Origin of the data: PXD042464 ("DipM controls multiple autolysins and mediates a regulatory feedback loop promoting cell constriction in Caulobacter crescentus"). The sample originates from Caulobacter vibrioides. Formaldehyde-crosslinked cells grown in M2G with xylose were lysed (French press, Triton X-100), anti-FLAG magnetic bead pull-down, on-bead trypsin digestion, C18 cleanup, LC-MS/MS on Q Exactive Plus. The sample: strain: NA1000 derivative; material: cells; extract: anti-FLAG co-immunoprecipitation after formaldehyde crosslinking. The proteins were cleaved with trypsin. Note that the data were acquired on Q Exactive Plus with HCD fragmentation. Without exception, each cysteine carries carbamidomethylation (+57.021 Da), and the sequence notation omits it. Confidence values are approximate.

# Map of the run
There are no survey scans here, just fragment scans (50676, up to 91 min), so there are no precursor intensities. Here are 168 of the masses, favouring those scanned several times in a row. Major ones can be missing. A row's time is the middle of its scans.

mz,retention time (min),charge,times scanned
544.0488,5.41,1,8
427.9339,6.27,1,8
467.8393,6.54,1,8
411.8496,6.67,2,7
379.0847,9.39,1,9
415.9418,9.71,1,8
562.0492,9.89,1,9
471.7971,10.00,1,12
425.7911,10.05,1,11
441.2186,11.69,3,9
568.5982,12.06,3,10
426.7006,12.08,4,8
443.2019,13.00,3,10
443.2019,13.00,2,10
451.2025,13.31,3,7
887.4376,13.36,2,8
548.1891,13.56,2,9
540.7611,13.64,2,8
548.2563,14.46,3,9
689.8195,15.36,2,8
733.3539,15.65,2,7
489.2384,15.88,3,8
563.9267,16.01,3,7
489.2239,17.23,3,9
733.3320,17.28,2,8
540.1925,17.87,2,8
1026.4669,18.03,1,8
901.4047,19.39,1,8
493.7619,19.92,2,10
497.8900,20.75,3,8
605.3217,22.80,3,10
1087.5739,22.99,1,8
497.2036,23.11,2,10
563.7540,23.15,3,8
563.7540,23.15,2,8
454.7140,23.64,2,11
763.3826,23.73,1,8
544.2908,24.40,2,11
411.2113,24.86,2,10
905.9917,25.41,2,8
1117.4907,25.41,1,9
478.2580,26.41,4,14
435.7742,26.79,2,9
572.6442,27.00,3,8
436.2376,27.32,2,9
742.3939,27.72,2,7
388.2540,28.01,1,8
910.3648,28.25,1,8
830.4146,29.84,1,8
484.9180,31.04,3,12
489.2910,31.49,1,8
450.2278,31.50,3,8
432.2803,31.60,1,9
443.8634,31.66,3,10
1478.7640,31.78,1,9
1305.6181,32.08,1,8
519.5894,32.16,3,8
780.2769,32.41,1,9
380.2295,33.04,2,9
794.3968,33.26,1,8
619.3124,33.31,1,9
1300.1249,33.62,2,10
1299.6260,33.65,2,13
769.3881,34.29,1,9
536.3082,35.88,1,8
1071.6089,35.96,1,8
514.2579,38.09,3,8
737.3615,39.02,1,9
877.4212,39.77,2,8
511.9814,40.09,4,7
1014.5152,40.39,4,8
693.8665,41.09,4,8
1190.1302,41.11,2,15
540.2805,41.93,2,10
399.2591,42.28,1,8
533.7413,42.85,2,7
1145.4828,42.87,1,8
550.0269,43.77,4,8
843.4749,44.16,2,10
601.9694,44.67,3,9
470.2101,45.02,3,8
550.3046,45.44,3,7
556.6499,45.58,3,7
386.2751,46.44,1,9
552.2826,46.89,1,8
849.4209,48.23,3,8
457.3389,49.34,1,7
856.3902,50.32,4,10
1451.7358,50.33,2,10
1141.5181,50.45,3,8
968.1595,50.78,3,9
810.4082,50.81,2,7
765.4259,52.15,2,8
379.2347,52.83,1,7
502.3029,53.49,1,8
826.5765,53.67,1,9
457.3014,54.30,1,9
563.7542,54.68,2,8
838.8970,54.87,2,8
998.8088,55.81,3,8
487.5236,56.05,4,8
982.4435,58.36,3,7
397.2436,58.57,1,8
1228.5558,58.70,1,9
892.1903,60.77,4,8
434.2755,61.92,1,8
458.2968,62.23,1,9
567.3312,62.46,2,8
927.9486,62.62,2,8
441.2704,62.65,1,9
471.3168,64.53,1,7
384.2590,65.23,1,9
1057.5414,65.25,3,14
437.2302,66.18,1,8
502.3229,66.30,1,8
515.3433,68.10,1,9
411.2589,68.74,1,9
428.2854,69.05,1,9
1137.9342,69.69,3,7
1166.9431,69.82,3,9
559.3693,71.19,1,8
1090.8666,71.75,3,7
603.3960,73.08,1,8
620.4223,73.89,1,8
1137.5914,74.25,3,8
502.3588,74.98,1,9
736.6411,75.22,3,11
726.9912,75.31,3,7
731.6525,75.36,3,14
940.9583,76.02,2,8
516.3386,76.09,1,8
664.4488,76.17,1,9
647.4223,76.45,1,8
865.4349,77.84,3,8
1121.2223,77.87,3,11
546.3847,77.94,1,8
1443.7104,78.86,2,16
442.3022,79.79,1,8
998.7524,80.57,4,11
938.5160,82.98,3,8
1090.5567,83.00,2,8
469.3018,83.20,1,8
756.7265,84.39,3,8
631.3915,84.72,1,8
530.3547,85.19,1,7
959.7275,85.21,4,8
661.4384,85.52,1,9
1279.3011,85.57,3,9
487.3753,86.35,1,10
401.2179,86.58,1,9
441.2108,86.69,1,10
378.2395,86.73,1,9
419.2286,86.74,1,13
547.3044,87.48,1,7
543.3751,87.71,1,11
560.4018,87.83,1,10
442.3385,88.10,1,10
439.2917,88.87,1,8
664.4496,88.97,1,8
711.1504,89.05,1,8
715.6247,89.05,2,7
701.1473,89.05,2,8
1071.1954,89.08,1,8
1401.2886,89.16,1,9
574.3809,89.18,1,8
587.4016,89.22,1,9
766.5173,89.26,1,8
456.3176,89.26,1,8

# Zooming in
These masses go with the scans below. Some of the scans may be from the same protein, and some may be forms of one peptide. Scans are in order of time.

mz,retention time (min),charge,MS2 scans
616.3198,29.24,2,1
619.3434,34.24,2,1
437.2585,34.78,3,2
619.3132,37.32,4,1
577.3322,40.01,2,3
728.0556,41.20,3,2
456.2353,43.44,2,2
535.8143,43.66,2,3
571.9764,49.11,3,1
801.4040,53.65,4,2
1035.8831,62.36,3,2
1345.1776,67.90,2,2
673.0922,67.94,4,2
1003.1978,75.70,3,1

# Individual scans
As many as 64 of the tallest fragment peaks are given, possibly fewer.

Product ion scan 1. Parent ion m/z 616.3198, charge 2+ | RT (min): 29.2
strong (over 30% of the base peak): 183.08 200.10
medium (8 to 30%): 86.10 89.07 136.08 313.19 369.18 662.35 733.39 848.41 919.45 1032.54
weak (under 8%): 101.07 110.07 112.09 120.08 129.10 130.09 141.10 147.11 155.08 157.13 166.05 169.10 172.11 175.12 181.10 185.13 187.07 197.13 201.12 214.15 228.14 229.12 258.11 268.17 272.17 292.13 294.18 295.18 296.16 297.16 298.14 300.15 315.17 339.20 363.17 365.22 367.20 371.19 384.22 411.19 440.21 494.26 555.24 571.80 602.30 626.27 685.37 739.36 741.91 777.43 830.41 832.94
Peaks accounted for:
y1: 147.11
y2: 294.18
y3: 365.22
y4: 494.26
y6: 662.35
y7: 733.39
y7²⁺: 367.20
y8: 848.41
y9: 919.45
y10: 1032.54
b2: 200.10
b3: 313.19
b4: 384.22
y1-H2O: 129.10
y1-NH3: 130.09
y8-H2O: 830.41
y11-H2O²⁺: 571.80
b2-NH3: 183.08
b3-H2O: 295.18
b3-NH3: 296.16
a2: 172.11
int. AP-CO: 141.10
int. IA-CO: 157.13
int. AP: 169.10
int. IA: 185.13
int. AD: 187.07
int. ADA: 258.11
int. PAE: 298.14
int. IAD: 300.15
int. APAE: 369.18
int. IADA: 371.19
imm(L/I): 86.10
imm(Q): 101.07
imm(F): 120.08
Candidate: AQIADAPAEAFK
Confidence in the match: 99%
Competing matches: -
Protein: Esterase lipase Family protein (CCNA_00388, A0A0H3C6Q2)

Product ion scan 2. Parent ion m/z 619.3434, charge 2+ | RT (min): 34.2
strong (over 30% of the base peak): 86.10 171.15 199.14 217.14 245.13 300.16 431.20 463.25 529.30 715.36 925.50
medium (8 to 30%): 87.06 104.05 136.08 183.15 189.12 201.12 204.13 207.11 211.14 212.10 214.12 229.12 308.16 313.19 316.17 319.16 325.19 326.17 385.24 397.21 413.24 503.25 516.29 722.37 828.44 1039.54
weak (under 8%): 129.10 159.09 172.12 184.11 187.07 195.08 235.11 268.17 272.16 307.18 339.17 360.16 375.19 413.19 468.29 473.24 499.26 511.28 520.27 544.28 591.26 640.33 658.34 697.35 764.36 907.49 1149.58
Peaks accounted for:
y2: 204.13
y3: 319.16
y5: 529.30
y6: 658.34
y7: 715.36
y8: 828.44
y9: 925.50
y9²⁺: 463.25
y10: 1039.54
y10²⁺: 520.27
b2: 199.14
b3: 313.19
y1-H2O: 129.10
y6-H2O: 640.33
y7-H2O: 697.35
y9-H2O: 907.49
a2: 171.15
int. PL-CO: 183.15
int. NP-CO: 184.11
int. GE: 187.07
int. ID-CO: 201.12
int. PL: 211.14
int. NP: 212.10
int. VN: 214.12
int. ID: 229.12
int. PLG: 268.17
int. LGE: 300.16
int. NPL: 325.19
int. PID: 326.17
int. PLGE: 397.21
imm(L/I): 86.10
imm(N): 87.06
Candidate: VVNPLGEPIDGK
Confidence in the match: 99%
Competing matches: -
Protein: ATP synthase subunit alpha (atpA, B8H5I2)

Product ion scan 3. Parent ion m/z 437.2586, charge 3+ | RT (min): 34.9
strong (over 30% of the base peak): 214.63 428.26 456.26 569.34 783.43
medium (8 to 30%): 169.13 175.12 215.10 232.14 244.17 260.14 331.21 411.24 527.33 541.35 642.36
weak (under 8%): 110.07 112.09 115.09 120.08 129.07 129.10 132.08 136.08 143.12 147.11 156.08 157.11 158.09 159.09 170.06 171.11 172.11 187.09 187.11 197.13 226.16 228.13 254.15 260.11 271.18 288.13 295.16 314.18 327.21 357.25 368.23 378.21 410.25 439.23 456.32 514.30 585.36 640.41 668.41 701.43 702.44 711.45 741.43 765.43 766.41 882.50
Peaks accounted for:
y1: 175.12
y2: 232.14
y3: 331.21
y4: 428.26
y4²⁺: 214.63
y5: 527.33
y6: 642.36
y7: 741.43
b3: 327.21
b4: 456.26
b5: 569.34
b6: 668.41
b7: 783.43
b8: 882.50
y1-H2O: 157.11
y1-NH3: 158.09
y3-NH3: 314.18
y4-H2O: 410.25
y4-NH3: 411.24
b4-NH3: 439.23
b7-H2O: 765.43
b7-NH3: 766.41
a5: 541.35
a6: 640.41
int. LG-CO: 143.12
int. VP-CO: 169.13
int. LG: 171.11
int. VD-CO: 187.11
int. VP: 197.13
int. VD: 215.10
int. PVG: 254.15
imm(R-NH3): 112.09
Candidate: RLGEIVDVPVGR
Confidence in the match: 99%
Competing matches: -
Protein: ATP synthase subunit alpha (atpA, B8H5I2)

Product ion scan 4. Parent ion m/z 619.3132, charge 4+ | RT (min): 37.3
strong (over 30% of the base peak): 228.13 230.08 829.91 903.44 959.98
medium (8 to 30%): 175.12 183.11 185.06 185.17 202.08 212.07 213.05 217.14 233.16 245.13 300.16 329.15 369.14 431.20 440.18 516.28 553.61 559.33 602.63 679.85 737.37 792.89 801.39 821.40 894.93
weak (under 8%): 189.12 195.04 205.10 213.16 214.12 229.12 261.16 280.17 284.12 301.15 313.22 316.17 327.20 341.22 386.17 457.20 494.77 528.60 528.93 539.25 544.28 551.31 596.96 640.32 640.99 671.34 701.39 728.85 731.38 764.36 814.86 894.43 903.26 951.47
Peaks accounted for:
y1: 175.12
y4: 559.33
y4²⁺: 280.17
y6: 731.38
y8²⁺: 494.77
y9²⁺: 551.31
y11²⁺: 679.85
y12²⁺: 737.37
y13²⁺: 801.39
y14²⁺: 829.91
y14³⁺: 553.61
y15²⁺: 903.44
y15³⁺: 602.63
y16²⁺: 959.98
y16³⁺: 640.32
b2: 230.08
b3: 329.15
b4: 386.17
b5: 457.20
y11-NH3²⁺: 671.34
y12-NH3²⁺: 728.85
y13-NH3²⁺: 792.89
y14-NH3²⁺: 821.40
y15-H2O²⁺: 894.43
y15-NH3²⁺: 894.93
y16-NH3²⁺: 951.47
b2-H2O: 212.07
b2-NH3: 213.05
b4-NH3: 369.14
b5-NH3: 440.18
b6-NH3: 539.25
a2: 202.08
a3: 301.15
int. VI-CO: 185.17
int. FG: 205.10
int. VI: 213.16
int. NV: 214.12
int. VGA: 228.13
int. EV: 229.12
int. IF-CO: 233.16
int. IF: 261.16
int. VGAV: 327.20
int. GAVI: 341.22
Candidate: DNVGAVIFGQDQEIKEGDEVRR
Confidence in the match: 99%
Competing matches: -
Protein: ATP synthase subunit alpha (atpA, B8H5I2)

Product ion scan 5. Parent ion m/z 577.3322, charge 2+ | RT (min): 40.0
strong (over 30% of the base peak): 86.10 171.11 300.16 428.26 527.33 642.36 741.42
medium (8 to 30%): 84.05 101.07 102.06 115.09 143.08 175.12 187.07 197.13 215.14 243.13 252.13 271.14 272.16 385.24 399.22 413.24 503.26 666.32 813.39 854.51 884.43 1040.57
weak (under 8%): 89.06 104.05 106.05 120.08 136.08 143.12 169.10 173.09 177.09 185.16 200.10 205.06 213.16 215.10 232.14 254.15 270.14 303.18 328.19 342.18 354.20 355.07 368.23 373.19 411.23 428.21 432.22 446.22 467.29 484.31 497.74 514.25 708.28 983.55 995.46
Against scan 3, the neutral mass is about 156.10 Da lighter. Recurring here: that scan's y1, y2, y4, y5, y6 and y7. Shifted by that mass: scan 3's b3 to 171.11 (b2 here), b4 to 300.16 (b3 here), b5 to 413.24 (b4 here).
Peaks accounted for:
y1: 175.12
y2: 232.14
y4: 428.26
y5: 527.33
y6: 642.36
y7: 741.42
y8: 854.51
y9: 983.55
y10: 1040.57
b2: 171.11
b3: 300.16
b4: 413.24
y4-NH3: 411.23
a2: 143.12
a3: 272.16
a4: 385.24
int. IV-CO: 185.16
int. GE: 187.07
int. VP: 197.13
int. IV: 213.16
int. VD: 215.10
int. EI-CO: 215.14
int. EI: 243.13
int. PVG: 254.15
int. IVD: 328.19
int. GEIV: 399.22
imm(E-H2O): 84.05
imm(L/I): 86.10
imm(E): 102.06
Candidate: LGEIVDVPVGR
Confidence in the match: 99%
Competing matches: -
Protein: ATP synthase subunit alpha (atpA, B8H5I2)

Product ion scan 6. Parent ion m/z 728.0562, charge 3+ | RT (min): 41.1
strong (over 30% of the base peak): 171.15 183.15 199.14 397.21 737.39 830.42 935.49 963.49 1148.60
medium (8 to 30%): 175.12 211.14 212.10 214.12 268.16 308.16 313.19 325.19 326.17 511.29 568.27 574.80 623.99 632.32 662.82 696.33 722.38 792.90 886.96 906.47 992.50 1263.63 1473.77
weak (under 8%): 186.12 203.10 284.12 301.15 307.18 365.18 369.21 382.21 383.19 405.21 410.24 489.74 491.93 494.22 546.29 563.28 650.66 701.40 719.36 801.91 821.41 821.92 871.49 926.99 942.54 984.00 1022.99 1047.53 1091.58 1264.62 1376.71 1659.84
Against scan 2, this peptide measures about 944.47 Da heavier. The peaks in common include that scan's b2 and b3. Shifted by that mass, divided by the ion's charge: that scan's y2 to 1148.60 (y10 here), y3 to 1263.63 (y11 here), y5 to 1473.77 (y13 here), y7 to 1659.84 (y15 here), y9²⁺ to 935.49 (y17²⁺ here).
Peaks accounted for:
y1: 175.12
y3: 405.21
y4: 568.27
y5: 696.33
y7: 906.47
y8: 963.49
y9²⁺: 546.29
y10: 1148.60
y10²⁺: 574.80
y11: 1263.63
y11²⁺: 632.32
y12: 1376.71
y13: 1473.77
y13²⁺: 737.39
y14²⁺: 801.91
y15: 1659.84
y15²⁺: 830.42
y16²⁺: 886.96
y17²⁺: 935.49
y17³⁺: 623.99
y18²⁺: 992.50
b2: 199.14
b3: 313.19
b4: 410.24
b11: 1091.58
y14-H2O²⁺: 792.90
y15-H2O²⁺: 821.41
y18-NH3²⁺: 984.00
a2: 171.15
parent-NH3³⁺: 722.38
int. PL-CO: 183.15
int. GK: 186.12
int. PL: 211.14
int. NP: 212.10
int. VN: 214.12
int. PLG: 268.16
int. GEP: 284.12
int. DGK: 301.15
int. NPL: 325.19
int. PID: 326.17
int. NPLG: 382.21
int. PIDG: 383.19
int. PLGE: 397.21
int. PIDGK: 511.29
y15-H2O²⁺ M+1: 821.92
Candidate: VVNPLGEPIDGKGPIQYTER
Confidence in the match: 99%
Competing matches: -
Protein: ATP synthase subunit alpha (atpA, B8H5I2)

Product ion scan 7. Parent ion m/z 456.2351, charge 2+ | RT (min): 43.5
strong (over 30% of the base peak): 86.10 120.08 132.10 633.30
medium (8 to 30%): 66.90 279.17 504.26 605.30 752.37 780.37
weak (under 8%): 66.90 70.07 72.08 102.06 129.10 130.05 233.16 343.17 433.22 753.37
Peaks accounted for:
y1: 132.10
y2: 279.17
b3: 433.22
b4: 504.26
b5: 633.30
b6: 780.37
a5: 605.30
a6: 752.37
imm(L/I): 86.10
imm(E): 102.06
imm(F): 120.08
Candidate: RFEAEFL
Confidence in the match: 95%
Competing matches: -
Protein: ATP synthase subunit alpha (atpA, B8H5I2)

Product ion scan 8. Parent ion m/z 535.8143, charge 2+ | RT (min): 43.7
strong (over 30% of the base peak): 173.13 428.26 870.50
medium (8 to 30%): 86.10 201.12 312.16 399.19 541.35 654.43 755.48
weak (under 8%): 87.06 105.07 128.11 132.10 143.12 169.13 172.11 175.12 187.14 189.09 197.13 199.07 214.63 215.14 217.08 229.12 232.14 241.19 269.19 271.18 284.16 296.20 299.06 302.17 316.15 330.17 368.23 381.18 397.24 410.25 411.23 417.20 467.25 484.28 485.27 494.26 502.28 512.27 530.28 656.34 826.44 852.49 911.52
Peaks accounted for:
y1: 175.12
y2: 232.14
y4: 428.26
y5: 541.35
y5²⁺: 271.18
y6: 654.43
y7: 755.48
y8: 870.50
b2: 201.12
b3: 316.15
b4: 417.20
b5: 530.28
y4-H2O: 410.25
y4-NH3: 411.23
y8-H2O: 852.49
b4-H2O: 399.19
b5-H2O: 512.27
a2: 173.13
a5: 502.28
int. PV-CO: 169.13
int. TL-CO: 187.14
int. DT-CO: 189.09
int. PV: 197.13
int. DT-H2O: 199.07
int. TL: 215.14
int. DT: 217.08
int. ID: 229.12
int. IDT-H2O: 312.16
int. IDT: 330.17
imm(L/I): 86.10
Candidate: SIDTLIPVGR
Confidence in the match: 99%
Competing matches: -
Protein: ATP synthase subunit alpha (atpA, B8H5I2)

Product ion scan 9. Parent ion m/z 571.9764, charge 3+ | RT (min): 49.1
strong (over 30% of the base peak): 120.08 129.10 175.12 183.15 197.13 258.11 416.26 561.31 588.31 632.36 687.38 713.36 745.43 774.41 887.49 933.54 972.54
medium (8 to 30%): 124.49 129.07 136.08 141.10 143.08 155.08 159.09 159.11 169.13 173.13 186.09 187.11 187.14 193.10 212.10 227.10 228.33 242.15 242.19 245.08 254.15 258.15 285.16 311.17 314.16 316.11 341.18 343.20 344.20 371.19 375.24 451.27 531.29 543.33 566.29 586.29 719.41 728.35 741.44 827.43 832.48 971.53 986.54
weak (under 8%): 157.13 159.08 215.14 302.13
Peaks accounted for:
y1: 175.12
y4: 416.26
y5: 531.29
y6: 588.31
y7: 687.38
y8: 774.41
y9: 887.49
b2: 143.08
b3: 242.15
b8: 728.35
b9: 827.43
b4-H2O: 311.17
int. AVS: 258.15
int. VGQ: 285.16
int. VSD: 302.13
Candidate: AAVSDVGQVLSVGDGIAR
Confidence in the match: 99%
Competing matches: -
Protein: ATP synthase subunit alpha (atpA, B8H5I2)

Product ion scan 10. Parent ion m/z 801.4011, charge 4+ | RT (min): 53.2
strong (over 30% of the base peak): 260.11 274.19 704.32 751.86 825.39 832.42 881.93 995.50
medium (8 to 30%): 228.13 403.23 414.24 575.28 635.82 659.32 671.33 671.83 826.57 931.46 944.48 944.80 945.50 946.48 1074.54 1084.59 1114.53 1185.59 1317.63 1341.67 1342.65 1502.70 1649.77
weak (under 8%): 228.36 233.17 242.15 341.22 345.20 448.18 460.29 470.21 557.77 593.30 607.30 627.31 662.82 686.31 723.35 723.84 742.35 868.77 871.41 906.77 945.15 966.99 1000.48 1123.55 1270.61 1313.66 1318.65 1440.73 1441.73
Peaks accounted for:
y2: 274.19
y3: 403.23
y5: 575.28
y6: 704.32
y7: 832.42
y8: 945.50
y9: 1074.54
y11: 1317.63
y11²⁺: 659.32
y12²⁺: 723.35
y13: 1502.70
y13²⁺: 751.86
y14: 1649.77
y14²⁺: 825.39
y15²⁺: 881.93
y16²⁺: 931.46
y17²⁺: 966.99
y18²⁺: 995.50
b3: 260.11
b9: 1000.48
b10: 1114.53
b10²⁺: 557.77
b11²⁺: 607.30
b12: 1270.61
b12²⁺: 635.82
b13: 1341.67
b13²⁺: 671.33
b14: 1440.73
y6-H2O: 686.31
y10-NH3: 1185.59
y10-NH3²⁺: 593.30
b5-NH3: 470.21
b12-NH3²⁺: 627.31
b13-NH3²⁺: 662.82
a13: 1313.66
int. LN: 228.13
int. LNL: 341.22
int. FGQD: 448.18
b13²⁺ M+1: 671.83
b14 M+1: 1441.73
Candidate: GMALNLERDNVGAVIFGQDQEIKEGDEVR
Confidence in the match: 99%
Competing matches: -
Protein: ATP synthase subunit alpha (atpA, B8H5I2)

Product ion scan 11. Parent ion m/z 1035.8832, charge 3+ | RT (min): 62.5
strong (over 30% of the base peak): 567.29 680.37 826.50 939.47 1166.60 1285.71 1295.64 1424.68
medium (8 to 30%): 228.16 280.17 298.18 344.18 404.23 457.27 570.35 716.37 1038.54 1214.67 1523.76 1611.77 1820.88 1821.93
Peaks accounted for:
y4: 404.23
y5: 567.29
y6: 680.37
y8: 939.47
y9: 1038.54
y10: 1166.60
y11: 1295.64
y12: 1424.68
y13: 1523.76
b3: 344.18
b4: 457.27
b5: 570.35
b7: 826.50
b10: 1214.67
b11: 1285.71
Candidate: LTELLKQPQYAPLSVEEQVCVIYAGTR
Confidence in the match: 99%
Competing matches: -
Protein: ATP synthase subunit alpha (atpA, B8H5I2)

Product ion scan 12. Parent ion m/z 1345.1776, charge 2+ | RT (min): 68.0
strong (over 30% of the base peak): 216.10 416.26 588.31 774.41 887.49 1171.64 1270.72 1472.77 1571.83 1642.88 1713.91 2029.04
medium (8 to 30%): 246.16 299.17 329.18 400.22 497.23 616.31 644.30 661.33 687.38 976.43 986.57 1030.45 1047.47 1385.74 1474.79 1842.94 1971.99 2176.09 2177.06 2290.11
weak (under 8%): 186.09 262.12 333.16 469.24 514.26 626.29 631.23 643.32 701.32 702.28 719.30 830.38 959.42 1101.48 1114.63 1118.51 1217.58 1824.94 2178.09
Against scan 9, the neutral mass is about 975.43 Da heavier. Shared peaks include that scan's y4, y6, y7, y8 and y9. Moved by the same mass: scan 9's b2 to 1118.51 (b11 here), b3 to 1217.58 (b12 here).
Peaks accounted for:
y2: 246.16
y4: 416.26
y6: 588.31
y7: 687.38
y8: 774.41
y9: 887.49
y10: 986.57
y11: 1114.63
y12: 1171.64
y13: 1270.72
y14: 1385.74
y15: 1472.77
y16: 1571.83
y17: 1642.88
y18: 1713.91
y19: 1842.94
y20: 1971.99
y21: 2029.04
y22: 2176.09
y23: 2290.11
b2: 216.10
b3: 329.18
b4: 400.22
b5: 514.26
b6: 661.33
b9: 976.43
b10: 1047.47
b11: 1118.51
b12: 1217.58
y19-H2O: 1824.94
b5-NH3: 497.23
b6-H2O: 643.32
b6-NH3: 644.30
b7-NH3: 701.32
b8-NH3: 830.38
b9-NH3: 959.42
b10-NH3: 1030.45
b11-NH3: 1101.48
int. AN: 186.09
int. NF: 262.12
int. IAN: 299.17
int. ANF: 333.16
Candidate: SQIANFGEEAAVSDVGQVLSVGDGIAR
Confidence in the match: 99%
Competing matches: -
Protein: ATP synthase subunit alpha (atpA, B8H5I2)

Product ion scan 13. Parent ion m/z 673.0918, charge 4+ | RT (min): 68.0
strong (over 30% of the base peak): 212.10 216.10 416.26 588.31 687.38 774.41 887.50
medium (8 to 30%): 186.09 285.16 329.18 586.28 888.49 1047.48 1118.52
Same neutral mass as scan 12, in a different charge state and at about the same time. The peaks in common include that scan's b3, b10, b11, y4, y6, y7, y8 and y9.
Peaks accounted for:
y4: 416.26
y6: 588.31
y7: 687.38
y8: 774.41
y9: 887.50
b2: 216.10
b3: 329.18
b10: 1047.48
b11: 1118.52
int. AN: 186.09
int. VGQ: 285.16
Candidate: SQIANFGEEAAVSDVGQVLSVGDGIAR
Confidence in the match: 90%
Competing matches: -
Protein: ATP synthase subunit alpha (atpA, B8H5I2)

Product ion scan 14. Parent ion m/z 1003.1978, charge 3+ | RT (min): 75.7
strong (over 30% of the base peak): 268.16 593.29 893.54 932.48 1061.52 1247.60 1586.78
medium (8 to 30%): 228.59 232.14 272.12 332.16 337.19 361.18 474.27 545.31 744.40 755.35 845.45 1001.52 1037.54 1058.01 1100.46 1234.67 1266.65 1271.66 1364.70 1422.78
Peaks accounted for:
y2: 232.14
y3: 361.18
y4: 474.27
y5: 545.31
y6²⁺: 337.19
y7: 744.40
y8: 845.45
y9: 932.48
y10: 1061.52
y11: 1247.60
y14: 1586.78
y20²⁺: 1058.01
b9: 893.54
int. IPG: 268.16
int. SSP: 272.12
Candidate: GKGPDVILIPGLSSSPEIWESTAQALEGR
Confidence in the match: 90%
Competing matches: -
Protein: Esterase lipase Family protein (CCNA_00388, A0A0H3C6Q2)

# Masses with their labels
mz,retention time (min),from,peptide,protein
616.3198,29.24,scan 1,AQIADAPAEAFK,Esterase lipase Family protein (A0A0H3C6Q2)
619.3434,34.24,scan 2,VVNPLGEPIDGK,atpA
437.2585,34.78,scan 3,RLGEIVDVPVGR,atpA
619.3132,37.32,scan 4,DNVGAVIFGQDQEIKEGDEVRR,atpA
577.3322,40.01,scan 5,LGEIVDVPVGR,atpA
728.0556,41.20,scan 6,VVNPLGEPIDGKGPIQYTER,atpA
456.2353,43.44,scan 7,RFEAEFL,atpA
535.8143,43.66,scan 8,SIDTLIPVGR,atpA
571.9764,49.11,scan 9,AAVSDVGQVLSVGDGIAR,atpA
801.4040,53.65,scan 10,GMALNLERDNVGAVIFGQDQEIKEGDEVR,atpA
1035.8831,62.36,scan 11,LTELLKQPQYAPLSVEEQVCVIYAGTR,atpA
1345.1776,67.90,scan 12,SQIANFGEEAAVSDVGQVLSVGDGIAR,atpA
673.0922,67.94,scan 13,SQIANFGEEAAVSDVGQVLSVGDGIAR,atpA
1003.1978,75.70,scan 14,GKGPDVILIPGLSSSPEIWESTAQALEGR,Esterase lipase Family protein (A0A0H3C6Q2)

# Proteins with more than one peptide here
- Scans 1 and 14: 2 peptides of Esterase lipase Family protein (CCNA_00388, A0A0H3C6Q2). These scans cover residues 36-64 and 166-177 of its 293 residues.
- Scans 2, 3, 4, 5, 6, 7, 8, 9, 10, 11, 12 and 13: 11 peptides of ATP synthase subunit alpha (atpA, B8H5I2). These scans cover residues 14-40, 62-102, 108-127, 153-162, 425-451 and 464-470 of its 510 residues.